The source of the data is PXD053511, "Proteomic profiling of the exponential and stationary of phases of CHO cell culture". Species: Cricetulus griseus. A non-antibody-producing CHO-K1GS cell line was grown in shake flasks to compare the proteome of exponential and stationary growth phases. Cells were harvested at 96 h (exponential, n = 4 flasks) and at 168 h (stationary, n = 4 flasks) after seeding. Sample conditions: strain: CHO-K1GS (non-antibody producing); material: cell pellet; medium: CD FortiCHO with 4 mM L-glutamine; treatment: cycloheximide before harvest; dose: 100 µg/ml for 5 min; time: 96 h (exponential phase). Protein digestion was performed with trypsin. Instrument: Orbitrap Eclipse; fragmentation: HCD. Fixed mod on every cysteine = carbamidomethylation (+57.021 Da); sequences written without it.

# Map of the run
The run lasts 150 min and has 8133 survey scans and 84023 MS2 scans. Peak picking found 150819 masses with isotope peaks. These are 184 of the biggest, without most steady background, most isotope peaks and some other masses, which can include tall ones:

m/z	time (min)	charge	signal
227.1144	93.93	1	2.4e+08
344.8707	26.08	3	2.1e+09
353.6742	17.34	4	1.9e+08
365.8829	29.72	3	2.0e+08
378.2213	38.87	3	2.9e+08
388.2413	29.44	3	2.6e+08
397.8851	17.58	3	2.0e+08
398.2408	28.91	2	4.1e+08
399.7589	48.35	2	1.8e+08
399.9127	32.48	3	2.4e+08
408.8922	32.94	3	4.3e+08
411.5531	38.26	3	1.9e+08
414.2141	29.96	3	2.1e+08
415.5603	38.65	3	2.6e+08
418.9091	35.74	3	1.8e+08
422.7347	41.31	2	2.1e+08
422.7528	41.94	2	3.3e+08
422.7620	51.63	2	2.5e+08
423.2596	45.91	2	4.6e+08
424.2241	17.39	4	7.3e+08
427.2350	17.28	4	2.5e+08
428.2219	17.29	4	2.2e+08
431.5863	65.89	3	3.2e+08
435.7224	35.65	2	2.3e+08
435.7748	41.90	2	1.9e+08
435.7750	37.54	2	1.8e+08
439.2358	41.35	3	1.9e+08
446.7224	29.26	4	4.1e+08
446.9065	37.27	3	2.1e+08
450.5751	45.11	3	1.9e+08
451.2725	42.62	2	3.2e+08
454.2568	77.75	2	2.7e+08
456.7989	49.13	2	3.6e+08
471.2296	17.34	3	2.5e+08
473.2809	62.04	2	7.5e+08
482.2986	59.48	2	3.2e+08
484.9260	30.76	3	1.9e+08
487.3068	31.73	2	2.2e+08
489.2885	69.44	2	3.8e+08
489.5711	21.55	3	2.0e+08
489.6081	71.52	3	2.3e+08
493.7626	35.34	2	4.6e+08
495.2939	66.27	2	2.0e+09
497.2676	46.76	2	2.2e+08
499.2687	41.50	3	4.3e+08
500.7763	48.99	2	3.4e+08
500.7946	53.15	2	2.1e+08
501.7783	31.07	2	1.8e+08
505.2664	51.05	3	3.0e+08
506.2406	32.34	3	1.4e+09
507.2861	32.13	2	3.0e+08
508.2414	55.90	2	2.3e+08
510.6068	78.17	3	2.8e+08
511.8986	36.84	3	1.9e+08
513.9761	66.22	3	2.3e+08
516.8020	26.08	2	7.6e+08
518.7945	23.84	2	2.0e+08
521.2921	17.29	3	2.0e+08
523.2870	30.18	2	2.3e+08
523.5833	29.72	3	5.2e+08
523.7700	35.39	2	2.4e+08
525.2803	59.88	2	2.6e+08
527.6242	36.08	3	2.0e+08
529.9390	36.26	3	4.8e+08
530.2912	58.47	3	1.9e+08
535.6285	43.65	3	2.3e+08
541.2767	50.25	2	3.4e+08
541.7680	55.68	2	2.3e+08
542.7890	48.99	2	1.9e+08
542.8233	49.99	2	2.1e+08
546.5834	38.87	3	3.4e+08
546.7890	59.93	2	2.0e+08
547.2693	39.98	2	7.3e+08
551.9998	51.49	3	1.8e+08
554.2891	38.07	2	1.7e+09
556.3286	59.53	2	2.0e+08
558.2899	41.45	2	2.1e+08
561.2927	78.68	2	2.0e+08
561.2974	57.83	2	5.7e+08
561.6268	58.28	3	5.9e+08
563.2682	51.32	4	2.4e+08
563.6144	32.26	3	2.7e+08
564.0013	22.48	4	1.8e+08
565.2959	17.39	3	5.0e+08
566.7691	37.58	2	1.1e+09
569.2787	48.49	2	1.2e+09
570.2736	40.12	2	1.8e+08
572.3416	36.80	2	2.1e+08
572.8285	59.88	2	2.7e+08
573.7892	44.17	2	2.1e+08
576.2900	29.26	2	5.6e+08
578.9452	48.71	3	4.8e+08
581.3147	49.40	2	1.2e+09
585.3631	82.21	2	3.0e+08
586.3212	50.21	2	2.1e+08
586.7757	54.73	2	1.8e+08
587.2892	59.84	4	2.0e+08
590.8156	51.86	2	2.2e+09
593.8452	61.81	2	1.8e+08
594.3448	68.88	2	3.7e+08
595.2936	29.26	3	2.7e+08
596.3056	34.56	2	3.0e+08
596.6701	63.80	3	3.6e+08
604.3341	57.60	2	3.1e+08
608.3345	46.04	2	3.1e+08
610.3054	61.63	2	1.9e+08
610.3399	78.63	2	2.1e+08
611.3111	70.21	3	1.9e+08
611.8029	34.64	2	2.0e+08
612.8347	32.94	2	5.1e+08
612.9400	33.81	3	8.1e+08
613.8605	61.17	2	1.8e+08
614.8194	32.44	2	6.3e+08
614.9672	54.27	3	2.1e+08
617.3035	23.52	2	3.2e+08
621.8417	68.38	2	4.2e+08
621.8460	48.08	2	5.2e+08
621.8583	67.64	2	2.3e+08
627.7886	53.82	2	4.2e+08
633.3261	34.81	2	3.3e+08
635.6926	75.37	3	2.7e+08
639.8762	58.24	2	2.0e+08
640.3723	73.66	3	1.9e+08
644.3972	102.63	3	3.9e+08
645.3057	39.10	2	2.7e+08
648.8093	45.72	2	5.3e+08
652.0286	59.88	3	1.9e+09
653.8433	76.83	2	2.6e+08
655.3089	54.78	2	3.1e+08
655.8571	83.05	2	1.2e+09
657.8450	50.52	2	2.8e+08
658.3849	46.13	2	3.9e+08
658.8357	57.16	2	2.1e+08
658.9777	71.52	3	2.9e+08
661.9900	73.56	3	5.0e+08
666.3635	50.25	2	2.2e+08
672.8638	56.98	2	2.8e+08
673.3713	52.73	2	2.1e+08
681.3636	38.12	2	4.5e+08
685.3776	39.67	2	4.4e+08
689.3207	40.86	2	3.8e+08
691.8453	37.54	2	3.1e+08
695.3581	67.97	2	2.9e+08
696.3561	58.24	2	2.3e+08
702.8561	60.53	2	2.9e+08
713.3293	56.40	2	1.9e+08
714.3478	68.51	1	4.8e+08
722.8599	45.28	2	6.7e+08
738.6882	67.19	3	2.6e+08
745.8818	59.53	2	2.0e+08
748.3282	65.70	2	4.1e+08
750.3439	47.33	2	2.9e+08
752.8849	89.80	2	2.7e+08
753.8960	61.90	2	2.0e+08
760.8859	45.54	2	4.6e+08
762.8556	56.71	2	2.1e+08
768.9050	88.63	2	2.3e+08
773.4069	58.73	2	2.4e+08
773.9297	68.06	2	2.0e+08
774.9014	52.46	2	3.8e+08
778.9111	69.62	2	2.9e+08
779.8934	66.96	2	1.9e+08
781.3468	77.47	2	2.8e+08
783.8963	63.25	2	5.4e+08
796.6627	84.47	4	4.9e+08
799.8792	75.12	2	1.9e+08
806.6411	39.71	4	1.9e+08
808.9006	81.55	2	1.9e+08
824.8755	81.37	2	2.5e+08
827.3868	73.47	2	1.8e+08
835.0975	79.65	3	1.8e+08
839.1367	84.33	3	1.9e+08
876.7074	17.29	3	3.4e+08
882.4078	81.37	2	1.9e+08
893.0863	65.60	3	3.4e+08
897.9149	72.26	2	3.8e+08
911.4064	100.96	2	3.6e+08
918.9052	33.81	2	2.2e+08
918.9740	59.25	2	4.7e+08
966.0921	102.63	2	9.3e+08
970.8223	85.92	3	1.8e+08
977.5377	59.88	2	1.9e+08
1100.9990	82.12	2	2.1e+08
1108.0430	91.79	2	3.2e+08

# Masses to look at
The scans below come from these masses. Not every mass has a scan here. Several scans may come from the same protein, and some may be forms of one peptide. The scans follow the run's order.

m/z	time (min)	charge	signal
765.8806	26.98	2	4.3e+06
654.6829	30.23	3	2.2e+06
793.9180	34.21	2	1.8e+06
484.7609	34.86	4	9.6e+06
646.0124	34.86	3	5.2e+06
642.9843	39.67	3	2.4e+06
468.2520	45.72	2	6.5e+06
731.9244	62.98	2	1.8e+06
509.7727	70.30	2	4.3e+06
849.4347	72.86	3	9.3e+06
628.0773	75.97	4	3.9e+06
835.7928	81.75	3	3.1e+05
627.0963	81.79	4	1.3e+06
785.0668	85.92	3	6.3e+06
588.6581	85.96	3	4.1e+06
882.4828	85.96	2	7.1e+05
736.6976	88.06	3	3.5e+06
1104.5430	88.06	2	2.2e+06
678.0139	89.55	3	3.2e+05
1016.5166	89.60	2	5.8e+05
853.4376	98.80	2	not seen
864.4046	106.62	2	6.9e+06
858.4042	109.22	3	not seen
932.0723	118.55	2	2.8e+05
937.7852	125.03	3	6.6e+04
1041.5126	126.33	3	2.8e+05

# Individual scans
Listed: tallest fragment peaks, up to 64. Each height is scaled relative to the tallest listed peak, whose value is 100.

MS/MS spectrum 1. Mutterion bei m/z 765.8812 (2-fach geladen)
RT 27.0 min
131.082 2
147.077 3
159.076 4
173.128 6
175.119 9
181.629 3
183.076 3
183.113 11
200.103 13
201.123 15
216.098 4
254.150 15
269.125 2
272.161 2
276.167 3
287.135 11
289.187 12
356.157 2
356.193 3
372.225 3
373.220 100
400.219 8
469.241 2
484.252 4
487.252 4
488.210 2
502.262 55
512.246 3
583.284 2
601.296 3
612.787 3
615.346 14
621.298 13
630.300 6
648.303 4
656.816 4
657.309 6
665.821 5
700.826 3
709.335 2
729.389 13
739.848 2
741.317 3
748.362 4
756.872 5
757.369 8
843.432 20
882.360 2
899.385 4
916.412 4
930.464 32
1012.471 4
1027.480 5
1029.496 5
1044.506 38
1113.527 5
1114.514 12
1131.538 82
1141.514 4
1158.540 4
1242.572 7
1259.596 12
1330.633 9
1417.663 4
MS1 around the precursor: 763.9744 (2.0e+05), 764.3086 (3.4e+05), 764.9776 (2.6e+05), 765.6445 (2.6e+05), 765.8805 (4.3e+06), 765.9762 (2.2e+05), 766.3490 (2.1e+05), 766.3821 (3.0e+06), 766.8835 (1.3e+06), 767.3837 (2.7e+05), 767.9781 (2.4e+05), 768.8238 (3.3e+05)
Best hit: LSAQSNSNNIEPTR (99%)
Source protein: E3 ubiquitin-protein ligase (Trip12, A0A9J7JCS4)
Assignments: 131.08 (int SA-28), 159.08 (int SA), 173.13 (a2), 175.12 (y1), 183.11 (b2-18), 200.10 (int AQ), 201.12 (b2), 216.10 (int QS), 254.15 (b3-18), 269.13 (int SAQ-18), 272.16 (b3), 276.17 (y2), 287.14 (int SAQ), 356.19 (y3-17), 372.23 (a4), 373.22 (y3), 400.22 (b4), 469.24 (b5-18), 484.25 (y4-18), 487.25 (b5), 502.26 (y4), 583.28 (b6-18), 601.30 (b6), 615.35 (y5), 621.30 (y11-18^2+), 630.30 (y11^2+), 656.82 (y12-18^2+), 657.31 (y12-17^2+), 665.82 (y12^2+), 700.83 (y13-17^2+), 709.34 (y13^2+), 729.39 (y6), 756.87 (precursor-18^2+), 757.37 (precursor-17^2+), 843.43 (y7), 899.39 (b9-17), 916.41 (b9), 930.46 (y8), 1012.47 (b10-17), 1027.48 (y9-17), 1029.50 (b10), 1044.51 (y9), 1113.53 (y10-18), 1114.51 (y10-17), 1131.54 (y10), 1141.51 (b11-17), 1158.54 (b11), 1242.57 (y11-17), 1259.60 (y11), 1330.63 (y12), 1417.66 (y13)

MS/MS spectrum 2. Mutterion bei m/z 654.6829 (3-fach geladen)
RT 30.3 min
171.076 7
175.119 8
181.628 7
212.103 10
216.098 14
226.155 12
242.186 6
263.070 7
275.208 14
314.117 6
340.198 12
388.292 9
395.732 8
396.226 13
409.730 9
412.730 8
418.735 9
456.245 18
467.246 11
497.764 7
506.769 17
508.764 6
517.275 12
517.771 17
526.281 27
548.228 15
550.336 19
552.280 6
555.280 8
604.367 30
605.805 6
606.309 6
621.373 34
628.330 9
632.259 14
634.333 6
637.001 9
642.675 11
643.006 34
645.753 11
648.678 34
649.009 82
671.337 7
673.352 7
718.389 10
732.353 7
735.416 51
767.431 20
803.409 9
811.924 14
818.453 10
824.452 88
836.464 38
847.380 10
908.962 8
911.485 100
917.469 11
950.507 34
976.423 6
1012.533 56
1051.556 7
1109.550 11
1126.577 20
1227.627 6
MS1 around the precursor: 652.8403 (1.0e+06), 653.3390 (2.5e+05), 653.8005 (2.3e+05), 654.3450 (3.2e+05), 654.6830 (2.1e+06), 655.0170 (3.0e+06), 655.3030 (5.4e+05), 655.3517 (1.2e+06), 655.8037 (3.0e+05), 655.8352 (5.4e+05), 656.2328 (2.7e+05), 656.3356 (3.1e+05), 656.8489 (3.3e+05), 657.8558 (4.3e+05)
Best hit: KPNPLANTNTSGYSELKK (99%)
Source protein: E3 ubiquitin-protein ligase (Trip12, A0A9J7JCS4)
Assignments: 212.10 (int PN), 216.10 (int NT), 226.16 (b2), 242.19 (int LK), 275.21 (y2), 340.20 (b3), 388.29 (y3), 396.23 (int NPLA), 409.73 (b8-18^2+), 412.73 (y7^2+), 418.74 (b8^2+), 456.25 (y8^2+), 467.25 (b9-17^2+), 497.76 (y9-18^2+), 506.77 (y9^2+), 517.28 (b10-18^2+), 517.77 (b10-17^2+), 526.28 (b10^2+), 550.34 (b5), 555.28 (y10-17^2+), 604.37 (y5), 605.81 (y11-17^2+), 606.31 (y11-17^2+ isotope), 621.37 (b6), 648.68 (precursor-18^3+), 649.01 (precursor-17^3+), 671.34 (y12^2+), 718.39 (b7-17), 735.42 (b7), 767.43 (y6), 803.41 (y15-17^2+), 811.92 (y15^2+), 818.45 (b8-18), 824.45 (y7), 836.46 (b8), 908.96 (y17-17^2+), 911.49 (y8), 917.47 (y17^2+), 950.51 (b9), 1012.53 (y9), 1051.56 (b10), 1109.55 (y10-17), 1126.58 (y10), 1227.63 (y11)

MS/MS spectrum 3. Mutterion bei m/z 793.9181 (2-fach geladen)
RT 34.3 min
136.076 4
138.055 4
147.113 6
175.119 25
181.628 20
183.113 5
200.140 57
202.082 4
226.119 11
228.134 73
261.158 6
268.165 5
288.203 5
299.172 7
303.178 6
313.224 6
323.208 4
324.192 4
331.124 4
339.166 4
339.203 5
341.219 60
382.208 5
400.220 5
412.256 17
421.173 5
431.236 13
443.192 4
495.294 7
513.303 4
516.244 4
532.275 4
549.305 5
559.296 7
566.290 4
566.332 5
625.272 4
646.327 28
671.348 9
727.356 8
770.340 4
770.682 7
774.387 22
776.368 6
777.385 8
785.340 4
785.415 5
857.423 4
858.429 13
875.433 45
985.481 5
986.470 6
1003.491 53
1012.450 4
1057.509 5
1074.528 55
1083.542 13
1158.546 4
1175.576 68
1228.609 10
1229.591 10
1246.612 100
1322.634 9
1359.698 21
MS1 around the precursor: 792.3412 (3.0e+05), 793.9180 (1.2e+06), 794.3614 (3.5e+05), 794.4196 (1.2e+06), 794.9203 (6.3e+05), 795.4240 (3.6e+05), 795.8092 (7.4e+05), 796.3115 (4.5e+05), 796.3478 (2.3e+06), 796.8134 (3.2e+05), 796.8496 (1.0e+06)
Best hit: NLIATAQTQSQQQR (99%)
Source protein: STAGA complex 65 subunit gamma (Supt7l, G3GW96)
Assignments: 175.12 (y1), 200.14 (a2), 228.13 (b2), 303.18 (y2), 313.22 (a3), 323.21 (b3-18), 324.19 (b3-17), 341.22 (b3), 412.26 (b4), 431.24 (y3), 495.29 (b5-18), 513.30 (b5), 559.30 (y4), 566.33 (b6-18), 646.33 (y5), 671.35 (y12-18^2+), 774.39 (y6), 857.42 (y7-18), 875.43 (y7), 985.48 (y8-18), 986.47 (y8-17), 1003.49 (y8), 1057.51 (y9-17), 1074.53 (y9), 1158.55 (y10-17), 1175.58 (y10), 1228.61 (y11-18), 1229.59 (y11-17), 1246.61 (y11), 1359.70 (y12)

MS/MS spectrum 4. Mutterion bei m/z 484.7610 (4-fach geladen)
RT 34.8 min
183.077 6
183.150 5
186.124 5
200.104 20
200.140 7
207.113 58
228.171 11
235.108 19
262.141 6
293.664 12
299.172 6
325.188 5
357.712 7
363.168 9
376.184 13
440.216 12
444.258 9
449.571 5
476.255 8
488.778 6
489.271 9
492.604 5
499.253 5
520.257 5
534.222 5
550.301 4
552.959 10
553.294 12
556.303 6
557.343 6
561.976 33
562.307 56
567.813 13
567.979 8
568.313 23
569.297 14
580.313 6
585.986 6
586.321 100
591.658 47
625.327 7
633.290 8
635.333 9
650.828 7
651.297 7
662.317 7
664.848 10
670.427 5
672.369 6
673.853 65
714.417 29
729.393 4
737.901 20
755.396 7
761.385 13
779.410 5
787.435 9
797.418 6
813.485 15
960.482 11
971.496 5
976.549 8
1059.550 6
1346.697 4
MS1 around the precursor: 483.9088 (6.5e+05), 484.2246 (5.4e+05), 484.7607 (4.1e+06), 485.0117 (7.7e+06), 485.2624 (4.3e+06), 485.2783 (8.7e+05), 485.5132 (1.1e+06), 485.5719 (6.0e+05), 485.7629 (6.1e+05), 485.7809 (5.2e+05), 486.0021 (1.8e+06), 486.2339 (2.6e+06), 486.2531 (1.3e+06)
Best hit: YAQVKPDGTYVKPLNDK (99%)
Source protein: Acyl-coenzyme A oxidase (Acox1, A0A9J7JNW1)
Assignments: 200.10 (int AQ), 207.11 (a2), 228.17 (int VK), 235.11 (b2), 262.14 (y2), 293.66 (y5^2+), 299.17 (int AQV), 325.19 (int PLN), 357.71 (y6^2+), 363.17 (b3), 376.18 (y3), 440.22 (int PLND), 449.57 (y12^3+), 488.78 (y8^2+), 489.27 (y4), 534.22 (int PDGTY), 567.81 (y10^2+), 567.98 (y15^3+), 568.31 (y5-18), 569.30 (y5-17), 586.32 (y5), 591.66 (y16^3+), 625.33 (y11^2+), 633.29 (int PDGTYV), 664.85 (y12-18^2+), 673.85 (y12^2+), 714.42 (y6), 729.39 (y13-17^2+), 737.90 (y13^2+), 787.44 (y14^2+), 813.49 (y7), 960.48 (b9), 976.55 (y8), 1346.70 (y12)

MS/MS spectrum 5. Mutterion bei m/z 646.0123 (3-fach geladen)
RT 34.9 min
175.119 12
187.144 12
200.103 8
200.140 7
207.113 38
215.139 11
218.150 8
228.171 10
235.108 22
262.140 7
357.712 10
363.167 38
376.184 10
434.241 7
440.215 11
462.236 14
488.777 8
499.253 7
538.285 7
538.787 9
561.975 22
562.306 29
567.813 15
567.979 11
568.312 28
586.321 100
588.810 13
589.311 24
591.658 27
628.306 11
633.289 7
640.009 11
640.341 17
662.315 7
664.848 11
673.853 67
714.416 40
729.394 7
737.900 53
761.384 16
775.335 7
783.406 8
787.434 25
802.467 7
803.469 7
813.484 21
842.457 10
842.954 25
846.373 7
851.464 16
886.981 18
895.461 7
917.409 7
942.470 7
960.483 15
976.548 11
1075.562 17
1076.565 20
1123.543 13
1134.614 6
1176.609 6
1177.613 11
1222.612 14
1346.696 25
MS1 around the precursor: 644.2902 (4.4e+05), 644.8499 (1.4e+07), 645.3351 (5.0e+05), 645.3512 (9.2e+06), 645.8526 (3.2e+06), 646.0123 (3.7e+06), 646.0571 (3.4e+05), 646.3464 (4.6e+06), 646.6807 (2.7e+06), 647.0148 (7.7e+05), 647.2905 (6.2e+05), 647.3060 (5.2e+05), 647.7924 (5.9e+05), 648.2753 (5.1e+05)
Same neutral mass as scan 4, in a different charge state and at about the same time. The peaks in common include that scan's y8^2+, y10^2+, y12, y12^2+, y13^2+, y14^2+, y15^3+ and y16^3+.
Best hit: YAQVKPDGTYVKPLNDK (99%)
Source protein: Acyl-coenzyme A oxidase (Acox1, A0A9J7JNW1)
Assignments: 200.10 (int AQ), 207.11 (a2), 228.17 (int VK), 235.11 (b2), 262.14 (y2), 357.71 (y6^2+), 363.17 (b3), 376.18 (y3), 434.24 (a4), 440.22 (int PLND), 462.24 (b4), 488.78 (y8^2+), 567.81 (y10^2+), 567.98 (y15^3+), 568.31 (y5-18), 586.32 (y5), 591.66 (y16^3+), 633.29 (int PDGTYV), 640.01 (precursor-18^3+), 640.34 (precursor-17^3+), 664.85 (y12-18^2+), 673.85 (y12^2+), 714.42 (y6), 729.39 (y13-17^2+), 737.90 (y13^2+), 787.43 (y14^2+), 813.48 (y7), 842.46 (y15-18^2+), 842.95 (y15-17^2+), 851.46 (y15^2+), 886.98 (y16^2+), 895.46 (b16^2+), 942.47 (b9-18), 960.48 (b9), 976.55 (y8), 1123.54 (b10), 1134.61 (y10), 1222.61 (b11), 1346.70 (y12)

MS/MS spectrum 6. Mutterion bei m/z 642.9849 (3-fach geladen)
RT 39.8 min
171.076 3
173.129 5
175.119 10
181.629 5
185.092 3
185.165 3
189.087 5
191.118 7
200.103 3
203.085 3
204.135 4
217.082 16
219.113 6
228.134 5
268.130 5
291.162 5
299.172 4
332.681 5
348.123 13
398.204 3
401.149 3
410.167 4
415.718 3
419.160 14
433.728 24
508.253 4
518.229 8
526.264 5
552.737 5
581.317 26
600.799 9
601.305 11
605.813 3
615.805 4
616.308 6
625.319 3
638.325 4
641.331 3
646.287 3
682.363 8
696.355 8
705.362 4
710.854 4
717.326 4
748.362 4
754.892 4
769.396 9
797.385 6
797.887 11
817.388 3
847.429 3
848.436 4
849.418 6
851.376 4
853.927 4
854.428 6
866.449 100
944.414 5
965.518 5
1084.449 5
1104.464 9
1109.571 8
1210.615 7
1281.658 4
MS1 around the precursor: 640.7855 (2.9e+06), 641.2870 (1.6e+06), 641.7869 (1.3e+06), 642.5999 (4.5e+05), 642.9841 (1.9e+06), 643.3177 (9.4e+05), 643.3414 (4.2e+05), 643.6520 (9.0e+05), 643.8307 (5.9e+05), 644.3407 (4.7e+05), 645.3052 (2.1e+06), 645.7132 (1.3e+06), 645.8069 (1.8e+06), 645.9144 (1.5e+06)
Best hit: TDMAVQATGSVPSTPTAHR (99%)
Source protein: Nuclear distribution protein nudE homolog 1 isoform X1 (Nde1, G3HFN0)
Assignments: 175.12 (y1), 185.09 (int PS), 189.09 (a2), 200.10 (int QA), 203.09 (int MA), 217.08 (b2), 228.13 (int VQ), 291.16 (y5^2+), 299.17 (int AVQ), 332.68 (y6-18^2+), 348.12 (b3), 401.15 (b4-18), 419.16 (b4), 433.73 (y8^2+), 518.23 (b5), 581.32 (y5), 605.81 (y12^2+), 641.33 (y13^2+), 646.29 (b6), 682.36 (y6), 696.36 (y14-18^2+), 705.36 (y14^2+), 717.33 (b7), 754.89 (y15^2+), 769.40 (y7), 847.43 (y17-17^2+), 848.44 (y8-18), 849.42 (y8-17), 866.45 (y8), 944.41 (b10-18), 965.52 (y9), 1109.57 (y11), 1210.62 (y12), 1281.66 (y13)

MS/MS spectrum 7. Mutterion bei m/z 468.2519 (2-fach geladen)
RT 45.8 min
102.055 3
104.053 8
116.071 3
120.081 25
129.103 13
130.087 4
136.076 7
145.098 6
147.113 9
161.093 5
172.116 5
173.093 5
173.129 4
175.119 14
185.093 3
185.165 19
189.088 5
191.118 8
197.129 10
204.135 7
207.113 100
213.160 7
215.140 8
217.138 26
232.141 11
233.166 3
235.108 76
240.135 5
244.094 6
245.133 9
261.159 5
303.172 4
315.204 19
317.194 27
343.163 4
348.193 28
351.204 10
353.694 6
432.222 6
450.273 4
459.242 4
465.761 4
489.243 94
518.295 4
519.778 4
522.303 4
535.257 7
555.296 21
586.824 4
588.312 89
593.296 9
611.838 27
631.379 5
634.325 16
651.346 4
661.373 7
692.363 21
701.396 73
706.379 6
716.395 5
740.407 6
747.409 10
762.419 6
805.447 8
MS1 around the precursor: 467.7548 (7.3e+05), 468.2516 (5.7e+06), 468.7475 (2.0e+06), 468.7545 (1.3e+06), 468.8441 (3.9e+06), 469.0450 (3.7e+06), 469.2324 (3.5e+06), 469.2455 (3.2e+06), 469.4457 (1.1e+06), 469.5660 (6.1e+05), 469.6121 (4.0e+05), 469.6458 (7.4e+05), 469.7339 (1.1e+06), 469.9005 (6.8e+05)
Best hit: SFLVGDAAR (99%)
Source protein: Acyl-coenzyme A oxidase (Acox1, A0A9J7JNW1)
Assignments: 120.08 (imm F), 175.12 (y1), 185.17 (int LV-28), 207.11 (a2), 213.16 (int LV), 233.17 (int FL-28), 235.11 (b2), 244.09 (int GDA), 261.16 (int FL), 317.19 (y3), 343.16 (int VGDA), 348.19 (b3), 351.20 (y7^2+), 432.22 (y4), 459.24 (precursor-18^2+), 489.24 (y5), 588.31 (y6), 701.40 (y7)

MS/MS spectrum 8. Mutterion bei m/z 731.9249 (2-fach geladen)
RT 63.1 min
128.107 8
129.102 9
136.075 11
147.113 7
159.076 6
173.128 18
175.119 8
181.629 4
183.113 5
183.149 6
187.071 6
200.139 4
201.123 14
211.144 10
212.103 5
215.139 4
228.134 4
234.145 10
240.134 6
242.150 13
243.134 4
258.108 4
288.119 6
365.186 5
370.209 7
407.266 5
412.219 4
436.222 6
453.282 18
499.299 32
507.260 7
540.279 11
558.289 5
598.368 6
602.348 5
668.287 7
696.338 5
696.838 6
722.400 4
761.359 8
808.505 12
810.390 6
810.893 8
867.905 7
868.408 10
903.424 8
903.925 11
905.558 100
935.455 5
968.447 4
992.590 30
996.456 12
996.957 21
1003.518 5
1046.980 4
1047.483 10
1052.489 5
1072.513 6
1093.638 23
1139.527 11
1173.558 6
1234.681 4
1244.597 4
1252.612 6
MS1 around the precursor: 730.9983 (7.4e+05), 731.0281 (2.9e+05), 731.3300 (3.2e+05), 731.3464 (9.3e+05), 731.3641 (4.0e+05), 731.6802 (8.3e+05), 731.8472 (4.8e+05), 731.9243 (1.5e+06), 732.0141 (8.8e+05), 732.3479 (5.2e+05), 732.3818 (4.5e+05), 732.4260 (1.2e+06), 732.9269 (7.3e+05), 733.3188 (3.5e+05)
Best hit: AGIQTSPPIVPLNR (99%)
Source protein: Peroxisomal membrane protein PEX16 (Pex16, G3GYH9)
Assignments: 175.12 (y1), 183.15 (int PI-28), 200.14 (int LN-28), 211.14 (int PI), 228.13 (int LN), 242.15 (b3), 370.21 (b4), 407.27 (int PPIV), 453.28 (y8^2+), 499.30 (y4), 540.28 (b6-18), 558.29 (b6), 598.37 (y5), 602.35 (y11-18^2+), 808.51 (y7), 905.56 (y8), 992.59 (y9), 1093.64 (y10)

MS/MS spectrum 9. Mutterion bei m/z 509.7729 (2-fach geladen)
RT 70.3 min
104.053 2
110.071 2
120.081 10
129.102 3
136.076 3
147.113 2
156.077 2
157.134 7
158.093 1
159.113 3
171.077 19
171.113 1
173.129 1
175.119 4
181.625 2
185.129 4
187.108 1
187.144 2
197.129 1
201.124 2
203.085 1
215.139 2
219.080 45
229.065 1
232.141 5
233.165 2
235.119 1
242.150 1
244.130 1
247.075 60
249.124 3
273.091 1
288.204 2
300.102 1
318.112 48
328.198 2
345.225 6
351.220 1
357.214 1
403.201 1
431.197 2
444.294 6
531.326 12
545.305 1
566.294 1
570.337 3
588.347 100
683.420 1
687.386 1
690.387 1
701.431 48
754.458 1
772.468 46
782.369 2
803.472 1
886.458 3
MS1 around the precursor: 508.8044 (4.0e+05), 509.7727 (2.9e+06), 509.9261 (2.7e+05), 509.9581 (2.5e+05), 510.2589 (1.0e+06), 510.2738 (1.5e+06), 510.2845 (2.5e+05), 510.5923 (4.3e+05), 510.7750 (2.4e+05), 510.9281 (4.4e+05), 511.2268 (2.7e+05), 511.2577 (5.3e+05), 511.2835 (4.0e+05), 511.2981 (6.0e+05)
Best hit: DMALGSVLGR (99%)
Source protein: Acyl-coenzyme A oxidase (Acox1, A0A9J7JNW1)
Assignments: 104.05 (imm M), 157.13 (int AL-28), 158.09 (y1-17), 159.11 (int SV-28), 171.11 (int LG), 175.12 (y1), 185.13 (int AL), 187.11 (int SV), 203.09 (int MA), 219.08 (a2), 229.07 (b2-18), 232.14 (y2), 242.15 (int ALG), 244.13 (int GSV), 247.08 (b2), 300.10 (b3-18), 318.11 (b3), 328.20 (y3-17), 345.23 (y3), 351.22 (y7^2+), 357.21 (int LGSV), 403.20 (a4), 431.20 (b4), 444.29 (y4), 531.33 (y5), 570.34 (y6-18), 588.35 (y6), 683.42 (y7-18), 701.43 (y7), 754.46 (y8-18), 772.47 (y8)

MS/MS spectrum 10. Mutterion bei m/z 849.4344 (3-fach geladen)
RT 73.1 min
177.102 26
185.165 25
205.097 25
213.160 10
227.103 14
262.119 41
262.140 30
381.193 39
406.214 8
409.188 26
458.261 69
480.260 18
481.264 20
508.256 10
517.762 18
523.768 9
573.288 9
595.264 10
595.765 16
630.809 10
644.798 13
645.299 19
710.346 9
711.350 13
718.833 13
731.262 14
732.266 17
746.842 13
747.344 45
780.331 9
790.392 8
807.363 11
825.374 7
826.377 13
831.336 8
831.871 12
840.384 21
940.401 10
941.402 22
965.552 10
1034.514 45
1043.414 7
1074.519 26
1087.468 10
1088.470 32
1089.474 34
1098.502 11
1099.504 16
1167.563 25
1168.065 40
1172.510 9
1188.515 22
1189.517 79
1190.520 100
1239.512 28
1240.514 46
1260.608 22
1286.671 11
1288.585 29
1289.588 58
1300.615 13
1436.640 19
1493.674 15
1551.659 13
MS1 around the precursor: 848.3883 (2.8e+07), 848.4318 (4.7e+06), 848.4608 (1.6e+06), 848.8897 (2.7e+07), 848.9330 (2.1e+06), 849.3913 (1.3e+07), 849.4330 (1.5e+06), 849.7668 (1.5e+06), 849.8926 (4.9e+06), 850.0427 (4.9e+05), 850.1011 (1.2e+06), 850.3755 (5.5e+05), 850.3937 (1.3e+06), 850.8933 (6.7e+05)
Best hit: no reliable match

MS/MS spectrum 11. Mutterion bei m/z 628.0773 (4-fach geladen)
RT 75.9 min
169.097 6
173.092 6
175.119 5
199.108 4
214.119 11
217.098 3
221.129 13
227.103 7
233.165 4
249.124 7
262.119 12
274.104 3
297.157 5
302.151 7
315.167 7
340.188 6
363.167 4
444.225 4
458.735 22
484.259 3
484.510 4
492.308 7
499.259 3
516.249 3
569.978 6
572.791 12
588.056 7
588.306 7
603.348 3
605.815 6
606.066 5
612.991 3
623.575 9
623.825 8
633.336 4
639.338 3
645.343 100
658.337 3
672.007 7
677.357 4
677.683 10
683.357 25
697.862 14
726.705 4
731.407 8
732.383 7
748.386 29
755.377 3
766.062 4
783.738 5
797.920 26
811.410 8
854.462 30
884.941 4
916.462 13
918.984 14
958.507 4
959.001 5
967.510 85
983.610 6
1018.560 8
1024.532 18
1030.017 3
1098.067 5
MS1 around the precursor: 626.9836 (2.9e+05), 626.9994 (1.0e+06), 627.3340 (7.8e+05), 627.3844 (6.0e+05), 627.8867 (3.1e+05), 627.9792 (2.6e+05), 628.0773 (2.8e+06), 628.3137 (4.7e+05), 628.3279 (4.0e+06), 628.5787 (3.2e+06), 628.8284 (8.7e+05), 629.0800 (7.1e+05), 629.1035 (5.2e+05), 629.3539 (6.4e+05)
Best hit: AAATFNPELVTHILDGSPENTRR (99%)
Source protein: Acyl-coenzyme A oxidase (Acox1, A0A9J7JNW1)
Assignments: 173.09 (int AT), 175.12 (y1), 199.11 (int PE-28), 214.12 (b3), 221.13 (int TF-28), 227.10 (int PE), 249.12 (int TF), 262.12 (int FN), 297.16 (b4-18), 315.17 (b4), 340.19 (int PEL), 363.17 (int TFN), 444.23 (b5-18), 458.74 (y8^2+), 499.26 (y13^3+), 516.25 (y9^2+), 569.98 (y15^3+), 572.79 (y10^2+), 612.99 (y16^3+), 623.58 (precursor-18^4+), 623.83 (precursor-17^4+), 645.34 (y17^3+), 683.36 (b13^2+), 697.86 (y12^2+), 732.38 (y19^3+), 748.39 (y13^2+), 755.38 (y6-17), 766.06 (y20^3+), 797.92 (y14^2+), 854.46 (y15^2+), 916.46 (y8), 918.98 (y16^2+), 958.51 (y17-18^2+), 959.00 (y17-17^2+), 967.51 (y17^2+), 1024.53 (y18^2+), 1098.07 (y19^2+)

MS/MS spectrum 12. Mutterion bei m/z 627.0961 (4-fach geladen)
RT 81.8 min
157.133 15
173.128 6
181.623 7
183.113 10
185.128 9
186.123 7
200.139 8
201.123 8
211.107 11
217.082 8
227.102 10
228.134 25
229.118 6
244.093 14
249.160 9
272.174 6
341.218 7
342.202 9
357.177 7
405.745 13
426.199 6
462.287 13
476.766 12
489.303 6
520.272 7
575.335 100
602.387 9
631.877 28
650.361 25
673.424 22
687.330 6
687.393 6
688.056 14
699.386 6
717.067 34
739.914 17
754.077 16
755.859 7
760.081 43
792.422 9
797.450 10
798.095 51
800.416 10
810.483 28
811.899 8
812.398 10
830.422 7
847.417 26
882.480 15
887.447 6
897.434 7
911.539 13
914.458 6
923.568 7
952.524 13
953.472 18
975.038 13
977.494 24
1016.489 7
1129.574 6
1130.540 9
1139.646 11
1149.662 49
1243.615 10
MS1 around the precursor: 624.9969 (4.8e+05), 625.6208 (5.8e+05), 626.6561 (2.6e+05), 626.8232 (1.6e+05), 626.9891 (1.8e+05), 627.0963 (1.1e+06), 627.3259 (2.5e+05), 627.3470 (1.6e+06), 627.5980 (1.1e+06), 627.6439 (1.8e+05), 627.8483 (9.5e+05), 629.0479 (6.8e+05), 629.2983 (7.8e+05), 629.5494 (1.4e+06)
Best hit: INESIGKGDLSELPELHALTAGLK (99%)
Source protein: Acyl-coenzyme A oxidase (Acox1, A0A9J7JNW1)
Assignments: 157.13 (int AL-28), 173.13 (int SI-28), 183.11 (int SI-18), 185.13 (int AL), 186.12 (int GK), 200.14 (a2), 201.12 (int SI), 211.11 (b2-17), 217.08 (int ES), 227.10 (int PE), 228.13 (b2), 229.12 (int DL), 244.09 (int NE), 357.18 (b3), 405.75 (y8^2+), 426.20 (b4-18), 462.29 (y9^2+), 489.30 (y5), 575.34 (y11^2+), 602.39 (y6), 631.88 (y12^2+), 650.36 (y19^3+), 673.42 (y7), 687.39 (y13-18^2+), 688.06 (y20^3+), 717.07 (y21^3+), 739.91 (y14^2+), 760.08 (y22^3+), 798.10 (y23^3+), 810.48 (y8), 882.48 (y17^2+), 897.43 (b9-17), 914.46 (b9), 923.57 (y9), 975.04 (y19^2+), 1149.66 (y11), 1243.62 (b12)

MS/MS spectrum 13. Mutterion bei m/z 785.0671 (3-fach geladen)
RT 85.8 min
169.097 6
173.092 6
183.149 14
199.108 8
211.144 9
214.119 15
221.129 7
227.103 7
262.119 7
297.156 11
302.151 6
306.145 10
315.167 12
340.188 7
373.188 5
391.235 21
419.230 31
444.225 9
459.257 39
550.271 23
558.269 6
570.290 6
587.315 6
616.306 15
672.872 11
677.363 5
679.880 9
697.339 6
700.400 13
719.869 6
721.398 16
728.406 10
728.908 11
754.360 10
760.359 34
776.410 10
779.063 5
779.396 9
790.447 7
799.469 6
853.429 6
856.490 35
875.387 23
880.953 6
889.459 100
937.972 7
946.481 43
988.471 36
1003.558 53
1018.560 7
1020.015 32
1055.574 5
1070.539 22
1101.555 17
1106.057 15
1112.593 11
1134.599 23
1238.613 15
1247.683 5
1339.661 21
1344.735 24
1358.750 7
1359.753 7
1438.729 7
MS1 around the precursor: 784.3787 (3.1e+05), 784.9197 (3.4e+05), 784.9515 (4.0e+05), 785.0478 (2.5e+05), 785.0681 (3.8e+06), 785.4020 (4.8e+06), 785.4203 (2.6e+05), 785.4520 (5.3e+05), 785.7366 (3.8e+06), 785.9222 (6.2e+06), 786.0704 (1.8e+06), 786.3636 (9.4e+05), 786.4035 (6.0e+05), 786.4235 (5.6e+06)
Against scan 11, the neutral mass is about 156.10 Da lighter. Recurring here: scan 11's b3 and b4. Shifted by that mass, divided by the ion's charge: scan 11's y8 to 760.36 (y7 here), y14^2+ to 719.87 (y13^2+ here), y15^2+ to 776.41 (y14^2+ here), y17^2+ to 889.46 (y16^2+ here), y18^2+ to 946.48 (y17^2+ here).
Best hit: AAATFNPELVTHILDGSPENTR (99%)
Source protein: Acyl-coenzyme A oxidase (Acox1, A0A9J7JNW1)
Assignments: 173.09 (int AT), 214.12 (b3), 262.12 (int FN), 297.16 (b4-18), 315.17 (b4), 340.19 (int PEL), 373.19 (y3-17), 444.23 (b5-18), 558.27 (b6-18), 616.31 (y5), 677.36 (int PELVTH), 719.87 (y13^2+), 760.36 (y7), 776.41 (y14^2+), 779.06 (precursor-18^3+), 779.40 (precursor-17^3+), 875.39 (y8), 880.95 (y16-17^2+), 889.46 (y16^2+), 937.97 (y17-17^2+), 946.48 (y17^2+), 988.47 (y9), 1020.02 (y18^2+), 1070.54 (y19^2+), 1101.56 (y10), 1106.06 (y20^2+), 1238.61 (y11), 1339.66 (y12), 1438.73 (y13)
Probable co-eluting peptide: EPPLMFGVLQPNTK [z=2] - 227.10 (b2), 459.26 (y4), 587.32 (y5), 700.40 (y6), 799.47 (y7), 856.49 (y8), 1003.56 (y9), 1134.60 (y10), 1247.68 (y11), 1344.74 (y12)

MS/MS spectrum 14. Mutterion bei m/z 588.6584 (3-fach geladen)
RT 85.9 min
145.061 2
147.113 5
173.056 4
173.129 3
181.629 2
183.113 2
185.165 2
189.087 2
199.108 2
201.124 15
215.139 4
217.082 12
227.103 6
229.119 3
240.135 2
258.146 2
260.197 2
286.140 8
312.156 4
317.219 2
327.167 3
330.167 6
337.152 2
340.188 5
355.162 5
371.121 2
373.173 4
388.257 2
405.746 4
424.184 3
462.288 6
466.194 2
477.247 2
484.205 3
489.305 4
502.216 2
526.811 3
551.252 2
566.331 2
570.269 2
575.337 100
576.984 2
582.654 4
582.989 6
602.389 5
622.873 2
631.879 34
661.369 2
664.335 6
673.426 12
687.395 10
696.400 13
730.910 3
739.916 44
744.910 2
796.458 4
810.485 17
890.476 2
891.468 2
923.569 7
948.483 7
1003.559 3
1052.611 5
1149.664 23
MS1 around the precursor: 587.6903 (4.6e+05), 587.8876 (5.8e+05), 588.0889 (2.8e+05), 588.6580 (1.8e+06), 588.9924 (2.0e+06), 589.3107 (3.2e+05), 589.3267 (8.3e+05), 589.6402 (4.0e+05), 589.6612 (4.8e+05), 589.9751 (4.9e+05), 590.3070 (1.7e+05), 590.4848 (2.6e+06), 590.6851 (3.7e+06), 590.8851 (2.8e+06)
Against scan 12, this peptide measures about 741.40 Da lighter. Shared peaks include that scan's y8, y8^2+, y9, y9^2+, y11, y11^2+, y12^2+ and y14^2+. Moved by the same mass: that scan's b9 to 173.06 (b2 here), b12 to 502.22 (b5 here).
Best hit: GDLSELPELHALTAGLK (99%)
Source protein: Acyl-coenzyme A oxidase (Acox1, A0A9J7JNW1)
Assignments: 145.06 (a2), 147.11 (y1), 173.06 (b2), 173.13 (int LS-28), 183.11 (int LS-18), 189.09 (int SE-28), 199.11 (int PE-28), 201.12 (int LS), 215.14 (int LT), 217.08 (int SE), 227.10 (int PE), 229.12 (int DL), 258.15 (a3), 260.20 (y2), 286.14 (b3), 312.16 (int LSE-18), 317.22 (y3), 330.17 (int LSE), 340.19 (int ELP), 355.16 (b4-18), 373.17 (b4), 388.26 (y4), 405.75 (y8^2+), 462.29 (y9^2+), 477.25 (int PELH), 484.21 (b5-18), 489.31 (y5), 502.22 (b5), 526.81 (y10^2+), 566.33 (y11-18^2+), 575.34 (y11^2+), 582.65 (precursor-18^3+), 582.99 (precursor-18^3+ isotope), 602.39 (y6), 622.87 (y12-18^2+), 631.88 (y12^2+), 661.37 (int PELHAL), 673.43 (y7), 687.40 (y13-18^2+), 696.40 (y13^2+), 730.91 (y14-18^2+), 739.92 (y14^2+), 796.46 (y15^2+), 810.49 (y8), 923.57 (y9), 1052.61 (y10), 1149.66 (y11)

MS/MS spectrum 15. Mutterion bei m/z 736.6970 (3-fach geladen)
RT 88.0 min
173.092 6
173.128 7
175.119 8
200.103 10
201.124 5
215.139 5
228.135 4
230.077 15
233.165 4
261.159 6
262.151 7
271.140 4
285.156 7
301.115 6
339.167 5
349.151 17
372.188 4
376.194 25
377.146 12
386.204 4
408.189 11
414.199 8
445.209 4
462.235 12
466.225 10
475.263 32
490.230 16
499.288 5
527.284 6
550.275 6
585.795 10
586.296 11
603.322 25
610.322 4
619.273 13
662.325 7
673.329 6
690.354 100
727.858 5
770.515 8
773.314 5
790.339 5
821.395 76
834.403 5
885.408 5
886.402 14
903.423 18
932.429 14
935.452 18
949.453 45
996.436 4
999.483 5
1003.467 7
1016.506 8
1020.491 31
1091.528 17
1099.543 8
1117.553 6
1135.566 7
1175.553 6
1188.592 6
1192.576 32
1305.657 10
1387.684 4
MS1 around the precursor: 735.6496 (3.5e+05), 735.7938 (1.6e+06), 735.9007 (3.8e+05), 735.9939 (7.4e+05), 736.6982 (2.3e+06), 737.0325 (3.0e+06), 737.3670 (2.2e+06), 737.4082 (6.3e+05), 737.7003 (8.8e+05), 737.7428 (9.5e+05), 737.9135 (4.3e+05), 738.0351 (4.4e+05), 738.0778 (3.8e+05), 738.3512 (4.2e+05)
Best hit: GGDFLEGNIITAAQMSQVNSR (99%)
Source protein: Acyl-coenzyme A oxidase (Acox1, A0A9J7JNW1)
Assignments: 173.09 (int TA), 175.12 (y1), 200.10 (int AQ), 215.14 (int IT), 228.14 (int NI), 230.08 (b3), 233.17 (int FL-28), 261.16 (int FL), 262.15 (y2), 271.14 (int AAQ), 285.16 (int GNI), 301.12 (int EGN), 349.15 (a4), 372.19 (int TAAQ), 376.19 (y3), 377.15 (b4), 414.20 (int LEGN), 462.24 (a5), 466.23 (y8-18^2+), 475.26 (y4), 490.23 (b5), 586.30 (y5-17), 603.32 (y5), 619.27 (b6), 673.33 (y6-17), 690.35 (y6), 773.31 (b8-17), 790.34 (b8), 821.40 (y7), 885.41 (b9-18), 886.40 (b9-17), 903.42 (b9), 932.43 (y8-17), 949.45 (y8), 999.48 (b10-17), 1003.47 (y9-17), 1016.51 (b10), 1020.49 (y9), 1091.53 (y10), 1099.54 (b11-18), 1117.55 (b11), 1175.55 (y11-17), 1188.59 (b12), 1192.58 (y11), 1305.66 (y12), 1387.68 (b14)

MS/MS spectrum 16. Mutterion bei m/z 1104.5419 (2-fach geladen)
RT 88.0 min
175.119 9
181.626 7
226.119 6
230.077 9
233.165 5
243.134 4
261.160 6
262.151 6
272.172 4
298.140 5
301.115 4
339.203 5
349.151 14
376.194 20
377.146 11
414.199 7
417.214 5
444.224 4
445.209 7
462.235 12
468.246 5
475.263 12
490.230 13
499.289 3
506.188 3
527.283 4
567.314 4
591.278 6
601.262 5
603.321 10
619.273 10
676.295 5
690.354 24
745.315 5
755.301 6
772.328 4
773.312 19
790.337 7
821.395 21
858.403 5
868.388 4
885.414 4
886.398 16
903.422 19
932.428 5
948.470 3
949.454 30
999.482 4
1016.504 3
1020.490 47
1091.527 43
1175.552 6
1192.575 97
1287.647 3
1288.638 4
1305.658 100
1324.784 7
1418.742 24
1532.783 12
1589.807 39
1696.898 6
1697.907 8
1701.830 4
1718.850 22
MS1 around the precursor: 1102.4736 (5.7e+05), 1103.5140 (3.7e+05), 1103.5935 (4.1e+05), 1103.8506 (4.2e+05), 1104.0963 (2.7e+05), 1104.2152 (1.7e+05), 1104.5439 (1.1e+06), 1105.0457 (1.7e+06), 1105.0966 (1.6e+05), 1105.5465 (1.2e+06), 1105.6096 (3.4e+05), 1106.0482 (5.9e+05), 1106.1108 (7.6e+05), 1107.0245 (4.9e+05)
Same neutral mass as scan 15, in a different charge state and at about the same time. Shared peaks include scan 15's y5, y6, y7, y8, y9, y10, y11 and y12.
Best hit: GGDFLEGNIITAAQMSQVNSR (99%)
Source protein: Acyl-coenzyme A oxidase (Acox1, A0A9J7JNW1)
Assignments: 175.12 (y1), 230.08 (b3), 233.17 (int FL-28), 243.13 (int LE), 261.16 (int FL), 262.15 (y2), 301.12 (int EGN), 349.15 (a4), 376.19 (y3), 377.15 (b4), 414.20 (int LEGN), 462.24 (a5), 475.26 (y4), 490.23 (b5), 591.28 (a6), 601.26 (b6-18), 603.32 (y5), 619.27 (b6), 676.30 (b7), 690.35 (y6), 772.33 (b8-18), 773.31 (b8-17), 790.34 (b8), 821.40 (y7), 885.41 (b9-18), 886.40 (b9-17), 903.42 (b9), 932.43 (y8-17), 949.45 (y8), 999.48 (b10-17), 1016.50 (b10), 1020.49 (y9), 1091.53 (y10), 1175.55 (y11-17), 1192.58 (y11), 1287.65 (y12-18), 1288.64 (y12-17), 1305.66 (y12), 1418.74 (y13), 1532.78 (y14), 1589.81 (y15), 1701.83 (y16-17), 1718.85 (y16)

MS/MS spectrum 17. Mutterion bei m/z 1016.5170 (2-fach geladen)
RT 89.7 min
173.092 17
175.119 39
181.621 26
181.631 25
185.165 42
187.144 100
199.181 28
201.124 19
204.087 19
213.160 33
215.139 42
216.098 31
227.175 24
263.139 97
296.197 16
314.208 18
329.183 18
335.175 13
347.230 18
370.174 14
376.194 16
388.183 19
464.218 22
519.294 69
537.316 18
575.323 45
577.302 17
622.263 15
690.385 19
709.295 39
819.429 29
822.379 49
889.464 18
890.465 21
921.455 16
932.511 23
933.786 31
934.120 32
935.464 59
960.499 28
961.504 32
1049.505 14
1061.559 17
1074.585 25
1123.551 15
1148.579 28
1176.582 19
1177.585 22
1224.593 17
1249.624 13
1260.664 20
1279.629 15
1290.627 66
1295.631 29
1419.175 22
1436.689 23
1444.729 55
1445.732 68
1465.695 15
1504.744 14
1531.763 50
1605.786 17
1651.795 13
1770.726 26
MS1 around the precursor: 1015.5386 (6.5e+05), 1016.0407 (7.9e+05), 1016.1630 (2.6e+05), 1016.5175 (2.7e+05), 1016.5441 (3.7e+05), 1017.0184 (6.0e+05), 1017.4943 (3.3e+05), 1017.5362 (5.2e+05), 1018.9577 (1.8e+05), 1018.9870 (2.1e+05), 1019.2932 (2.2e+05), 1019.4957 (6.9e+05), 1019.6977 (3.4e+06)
Best hit: ATSQISPAQVQGYFMLYK (90%)
Source protein: Mitochondrial chaperone BCS1 (LOC100771607, A0A8C2MWR2)
Assignments: 173.09 (b2), 370.17 (b4-18), 388.18 (b4), 921.46 (y7), 1049.51 (y8), 1148.58 (y9), 1444.73 (y12), 1445.73 (y12 isotope), 1531.76 (y13)
Probable co-eluting peptide: LISLTDENALAGNEELTVK [z=2] - 227.18 (b2), 314.21 (b3), 347.23 (y3), 889.46 (y8), 960.50 (y9)

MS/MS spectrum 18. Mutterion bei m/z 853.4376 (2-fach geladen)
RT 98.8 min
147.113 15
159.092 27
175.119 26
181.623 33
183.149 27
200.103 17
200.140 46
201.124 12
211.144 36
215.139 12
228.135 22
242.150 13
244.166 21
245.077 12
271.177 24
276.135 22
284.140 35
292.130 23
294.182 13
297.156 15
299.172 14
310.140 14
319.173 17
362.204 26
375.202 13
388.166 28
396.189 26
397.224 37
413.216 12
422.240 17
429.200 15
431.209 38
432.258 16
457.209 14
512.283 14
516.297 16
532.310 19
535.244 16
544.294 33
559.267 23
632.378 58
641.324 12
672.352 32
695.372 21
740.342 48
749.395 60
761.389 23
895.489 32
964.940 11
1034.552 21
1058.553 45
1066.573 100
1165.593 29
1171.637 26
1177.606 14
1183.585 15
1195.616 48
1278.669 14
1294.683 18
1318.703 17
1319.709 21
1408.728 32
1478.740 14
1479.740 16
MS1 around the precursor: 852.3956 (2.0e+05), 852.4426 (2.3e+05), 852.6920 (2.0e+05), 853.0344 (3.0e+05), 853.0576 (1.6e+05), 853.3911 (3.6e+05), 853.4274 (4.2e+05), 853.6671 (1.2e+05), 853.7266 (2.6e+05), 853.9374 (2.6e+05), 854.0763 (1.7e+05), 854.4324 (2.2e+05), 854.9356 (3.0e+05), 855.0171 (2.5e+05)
Best hit: NLCFLYSLYGISQK (99%)
Source protein: Acyl-coenzyme A oxidase (Acox1, A0A9J7JNW1)
Assignments: 147.11 (y1), 200.14 (a2), 228.14 (b2), 362.20 (y3), 388.17 (b3), 532.31 (y5), 695.37 (y6), 895.49 (y8), 1058.55 (y9), 1171.64 (y10), 1318.70 (y11), 1319.71 (y11 isotope), 1478.74 (y12), 1479.74 (y12 isotope)

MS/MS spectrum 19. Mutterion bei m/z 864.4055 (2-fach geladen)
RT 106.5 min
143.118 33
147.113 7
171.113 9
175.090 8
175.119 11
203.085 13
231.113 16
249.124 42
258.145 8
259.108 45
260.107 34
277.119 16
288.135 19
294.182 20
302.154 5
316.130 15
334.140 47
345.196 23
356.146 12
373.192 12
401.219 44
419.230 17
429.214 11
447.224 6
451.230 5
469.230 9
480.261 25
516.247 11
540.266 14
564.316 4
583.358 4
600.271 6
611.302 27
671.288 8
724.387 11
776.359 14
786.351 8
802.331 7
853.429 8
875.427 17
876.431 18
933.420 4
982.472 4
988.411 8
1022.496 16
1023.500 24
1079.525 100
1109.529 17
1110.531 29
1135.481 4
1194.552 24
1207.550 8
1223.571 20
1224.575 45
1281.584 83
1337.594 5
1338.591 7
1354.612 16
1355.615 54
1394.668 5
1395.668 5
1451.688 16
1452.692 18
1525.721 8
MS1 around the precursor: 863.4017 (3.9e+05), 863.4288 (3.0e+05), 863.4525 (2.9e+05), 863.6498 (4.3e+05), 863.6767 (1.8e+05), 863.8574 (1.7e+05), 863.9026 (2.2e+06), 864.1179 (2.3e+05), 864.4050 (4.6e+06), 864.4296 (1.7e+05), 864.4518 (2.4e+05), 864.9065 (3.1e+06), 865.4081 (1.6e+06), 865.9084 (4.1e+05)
Best hit: EFGISDPEEIMWFK (99%)
Source protein: Acyl-coenzyme A oxidase (Acox1, A0A9J7JNW1)
Assignments: 143.12 (int GI-28), 147.11 (y1), 171.11 (int GI), 249.12 (a2), 258.15 (int GIS), 259.11 (b2-18), 277.12 (b2), 294.18 (y2), 316.13 (b3-18), 334.14 (b3), 356.15 (int PEE), 419.23 (a4), 429.21 (b4-18), 447.22 (b4), 469.23 (int PEEI), 480.26 (y3), 516.25 (b5-18), 540.27 (y8^2+), 600.27 (int PEEIM), 611.30 (y4), 724.39 (y5), 786.35 (int PEEIMW), 853.43 (y6), 982.47 (y7), 1079.53 (y8), 1194.55 (y9), 1281.58 (y10), 1394.67 (y11), 1395.67 (y11 isotope), 1451.69 (y12), 1452.69 (y12 isotope)

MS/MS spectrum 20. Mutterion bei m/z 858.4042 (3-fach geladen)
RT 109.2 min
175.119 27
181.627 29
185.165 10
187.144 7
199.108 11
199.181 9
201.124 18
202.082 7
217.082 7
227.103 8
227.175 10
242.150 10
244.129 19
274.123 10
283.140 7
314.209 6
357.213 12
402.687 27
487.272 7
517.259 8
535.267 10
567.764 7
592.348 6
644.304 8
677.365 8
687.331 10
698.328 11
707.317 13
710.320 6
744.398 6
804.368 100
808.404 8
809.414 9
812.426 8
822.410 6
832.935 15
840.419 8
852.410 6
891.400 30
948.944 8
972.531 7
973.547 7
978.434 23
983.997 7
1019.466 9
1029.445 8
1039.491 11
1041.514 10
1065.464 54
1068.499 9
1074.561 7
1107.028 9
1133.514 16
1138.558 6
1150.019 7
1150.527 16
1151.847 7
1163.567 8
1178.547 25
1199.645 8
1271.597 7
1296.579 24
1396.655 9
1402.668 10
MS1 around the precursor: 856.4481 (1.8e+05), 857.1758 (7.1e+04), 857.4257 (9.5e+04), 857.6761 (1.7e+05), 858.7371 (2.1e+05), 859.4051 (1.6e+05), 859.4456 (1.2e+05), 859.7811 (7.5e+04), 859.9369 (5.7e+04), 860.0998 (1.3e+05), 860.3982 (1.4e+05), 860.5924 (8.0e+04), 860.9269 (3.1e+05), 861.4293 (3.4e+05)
Best hit: SESGGLGVSMVEYVLSSSPGDSCLR (99%)
Source protein: Pumilio homolog 1 (Pum1, A0A9J7FAF3)
Assignments: 175.12 (y1), 201.12 (int LS), 202.08 (int SGG), 217.08 (b2), 244.13 (int GVS), 274.12 (int CL), 357.21 (int LGVS), 402.69 (y7^2+), 517.26 (y4-18), 535.27 (y4), 687.33 (b8), 707.32 (y6), 804.37 (y7), 891.40 (y8), 978.43 (y9), 1065.46 (y10), 1107.03 (y21^2+), 1133.51 (b12), 1178.55 (y11), 1296.58 (b13)

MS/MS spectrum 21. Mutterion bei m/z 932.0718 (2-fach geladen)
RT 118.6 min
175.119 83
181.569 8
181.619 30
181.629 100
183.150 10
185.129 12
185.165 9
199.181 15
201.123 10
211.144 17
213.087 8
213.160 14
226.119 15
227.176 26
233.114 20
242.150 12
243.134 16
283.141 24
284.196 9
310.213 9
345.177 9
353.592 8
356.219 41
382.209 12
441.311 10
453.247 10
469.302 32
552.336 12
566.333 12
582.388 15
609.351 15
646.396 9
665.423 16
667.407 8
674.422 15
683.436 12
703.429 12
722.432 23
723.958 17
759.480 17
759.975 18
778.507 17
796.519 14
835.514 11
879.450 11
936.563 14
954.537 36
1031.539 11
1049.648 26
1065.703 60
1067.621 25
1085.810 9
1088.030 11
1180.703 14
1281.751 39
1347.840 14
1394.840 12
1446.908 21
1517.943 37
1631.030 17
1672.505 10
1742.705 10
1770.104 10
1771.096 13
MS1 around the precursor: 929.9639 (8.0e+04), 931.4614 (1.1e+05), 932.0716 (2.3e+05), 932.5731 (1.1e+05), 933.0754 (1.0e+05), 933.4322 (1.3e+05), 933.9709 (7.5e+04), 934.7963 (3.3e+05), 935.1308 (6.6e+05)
Best hit: ILELLTLIRPNAVALVD (99%)
Source protein: Acyl-coenzyme A oxidase (Acox1, A0A9J7JNW1)
Assignments: 185.13 (int AL), 185.17 (int LV-28), 199.18 (a2), 213.16 (int LV), 227.18 (b2), 233.11 (y2), 242.15 (int AVA), 243.13 (int LE), 283.14 (int PNA), 284.20 (int VAL), 356.22 (b3), 382.21 (int PNAV), 441.31 (a4), 453.25 (int PNAVA), 469.30 (b4), 566.33 (int PNAVAL), 582.39 (b5), 665.42 (b6-18), 674.42 (b12^2+), 683.44 (b6), 723.96 (b13^2+), 759.48 (b14^2+), 759.98 (b14^2+ isotope), 778.51 (b7-18), 796.52 (b7), 954.54 (y9), 1065.70 (b9), 1067.62 (y10), 1180.70 (y11), 1281.75 (y12), 1347.84 (b12), 1394.84 (y13), 1446.91 (b13), 1517.94 (b14), 1631.03 (b15)

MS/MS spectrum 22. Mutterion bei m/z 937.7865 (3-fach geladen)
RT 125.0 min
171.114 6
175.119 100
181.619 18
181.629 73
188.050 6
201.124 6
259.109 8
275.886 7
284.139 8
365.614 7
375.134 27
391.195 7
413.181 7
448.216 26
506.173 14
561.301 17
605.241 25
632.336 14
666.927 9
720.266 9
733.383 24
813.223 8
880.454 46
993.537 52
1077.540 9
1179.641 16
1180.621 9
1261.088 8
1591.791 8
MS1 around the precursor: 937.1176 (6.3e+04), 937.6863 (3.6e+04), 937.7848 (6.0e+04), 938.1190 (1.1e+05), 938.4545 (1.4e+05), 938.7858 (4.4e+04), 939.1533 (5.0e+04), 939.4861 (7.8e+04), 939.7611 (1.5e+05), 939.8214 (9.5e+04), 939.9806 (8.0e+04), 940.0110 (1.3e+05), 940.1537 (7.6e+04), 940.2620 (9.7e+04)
Best hit: DMQMVDLQTGTPWESVIFTALGTDR (99%)
Source protein: Mitochondrial chaperone BCS1 (LOC100771607, A0A8C2MWR2)
Assignments: 171.11 (int LG), 175.12 (y1), 284.14 (int PW), 375.13 (b3), 391.20 (y3), 413.18 (int PWE), 448.22 (y4), 506.17 (b4), 561.30 (y5), 605.24 (b5), 632.34 (y6), 720.27 (b6), 733.38 (y7), 880.45 (y8), 993.54 (y9), 1179.64 (y11)

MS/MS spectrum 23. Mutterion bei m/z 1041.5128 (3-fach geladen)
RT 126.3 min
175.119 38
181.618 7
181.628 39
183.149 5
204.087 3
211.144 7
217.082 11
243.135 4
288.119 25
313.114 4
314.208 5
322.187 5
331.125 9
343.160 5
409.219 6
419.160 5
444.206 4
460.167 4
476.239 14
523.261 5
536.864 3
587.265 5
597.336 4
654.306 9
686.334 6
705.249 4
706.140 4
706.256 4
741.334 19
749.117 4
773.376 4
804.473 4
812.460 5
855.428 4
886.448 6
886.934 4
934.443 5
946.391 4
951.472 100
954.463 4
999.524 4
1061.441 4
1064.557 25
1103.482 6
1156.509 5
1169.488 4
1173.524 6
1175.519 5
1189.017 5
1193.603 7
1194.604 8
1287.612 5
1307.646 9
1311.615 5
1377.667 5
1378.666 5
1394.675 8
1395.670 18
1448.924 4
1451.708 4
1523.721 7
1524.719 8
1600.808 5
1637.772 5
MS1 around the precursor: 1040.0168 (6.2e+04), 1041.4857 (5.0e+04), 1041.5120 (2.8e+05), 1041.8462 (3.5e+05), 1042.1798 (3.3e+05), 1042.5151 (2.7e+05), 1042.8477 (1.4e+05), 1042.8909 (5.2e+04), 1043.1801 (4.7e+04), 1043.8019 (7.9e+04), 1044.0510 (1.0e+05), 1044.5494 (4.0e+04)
Best hit: no peptide assigned

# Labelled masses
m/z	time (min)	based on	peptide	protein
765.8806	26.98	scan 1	LSAQSNSNNIEPTR	Trip12
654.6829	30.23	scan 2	KPNPLANTNTSGYSELKK	Trip12
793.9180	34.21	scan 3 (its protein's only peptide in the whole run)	NLIATAQTQSQQQR	Supt7l (rests on one peptide)
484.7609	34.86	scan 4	YAQVKPDGTYVKPLNDK	Acox1
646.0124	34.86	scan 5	YAQVKPDGTYVKPLNDK	Acox1
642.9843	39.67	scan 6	TDMAVQATGSVPSTPTAHR	Nde1
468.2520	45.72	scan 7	SFLVGDAAR	Acox1
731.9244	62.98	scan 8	AGIQTSPPIVPLNR	Pex16
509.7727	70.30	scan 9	DMALGSVLGR	Acox1
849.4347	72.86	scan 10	not assigned	-
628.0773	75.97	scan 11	AAATFNPELVTHILDGSPENTRR	Acox1
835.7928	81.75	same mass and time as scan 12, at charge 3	INESIGKGDLSELPELHALTAGLK	Acox1
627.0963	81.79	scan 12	INESIGKGDLSELPELHALTAGLK	Acox1
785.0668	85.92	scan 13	AAATFNPELVTHILDGSPENTR	Acox1
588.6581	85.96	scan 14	GDLSELPELHALTAGLK	Acox1
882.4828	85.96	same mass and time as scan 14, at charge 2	GDLSELPELHALTAGLK	Acox1
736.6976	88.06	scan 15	GGDFLEGNIITAAQMSQVNSR	Acox1
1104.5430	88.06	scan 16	GGDFLEGNIITAAQMSQVNSR	Acox1
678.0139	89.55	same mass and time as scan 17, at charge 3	ATSQISPAQVQGYFMLYK	Mitochondrial chaperone BCS1 (A0A8C2MWR2)
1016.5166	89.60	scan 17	ATSQISPAQVQGYFMLYK	Mitochondrial chaperone BCS1 (A0A8C2MWR2)
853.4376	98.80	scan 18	NLCFLYSLYGISQK	Acox1
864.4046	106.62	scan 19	EFGISDPEEIMWFK	Acox1
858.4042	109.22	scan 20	SESGGLGVSMVEYVLSSSPGDSCLR	Pum1
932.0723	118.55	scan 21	ILELLTLIRPNAVALVD	Acox1
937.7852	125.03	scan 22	DMQMVDLQTGTPWESVIFTALGTDR	Mitochondrial chaperone BCS1 (A0A8C2MWR2)
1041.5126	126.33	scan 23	not assigned	-

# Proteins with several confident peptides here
- Scans 1 and 2: 2 peptides of E3 ubiquitin-protein ligase (Trip12, A0A9J7JCS4). These scans cover residues 878-895 and 1132-1145 of its 2071 residues.
- Scans 4, 5, 7, 9, 11, 12, 13, 14, 15, 16, 18, 19 and 21: 11 peptides of Acyl-coenzyme A oxidase (Acox1, A0A9J7JNW1). These scans cover residues 10-32, 76-89, 256-272, 283-291, 355-378, 557-608 and 614-623 of its 661 residues.
- Scans 17 and 22: 2 peptides of Mitochondrial chaperone BCS1 (LOC100771607, A0A8C2MWR2). These scans cover residues 120-144 and 387-404 of its 418 residues.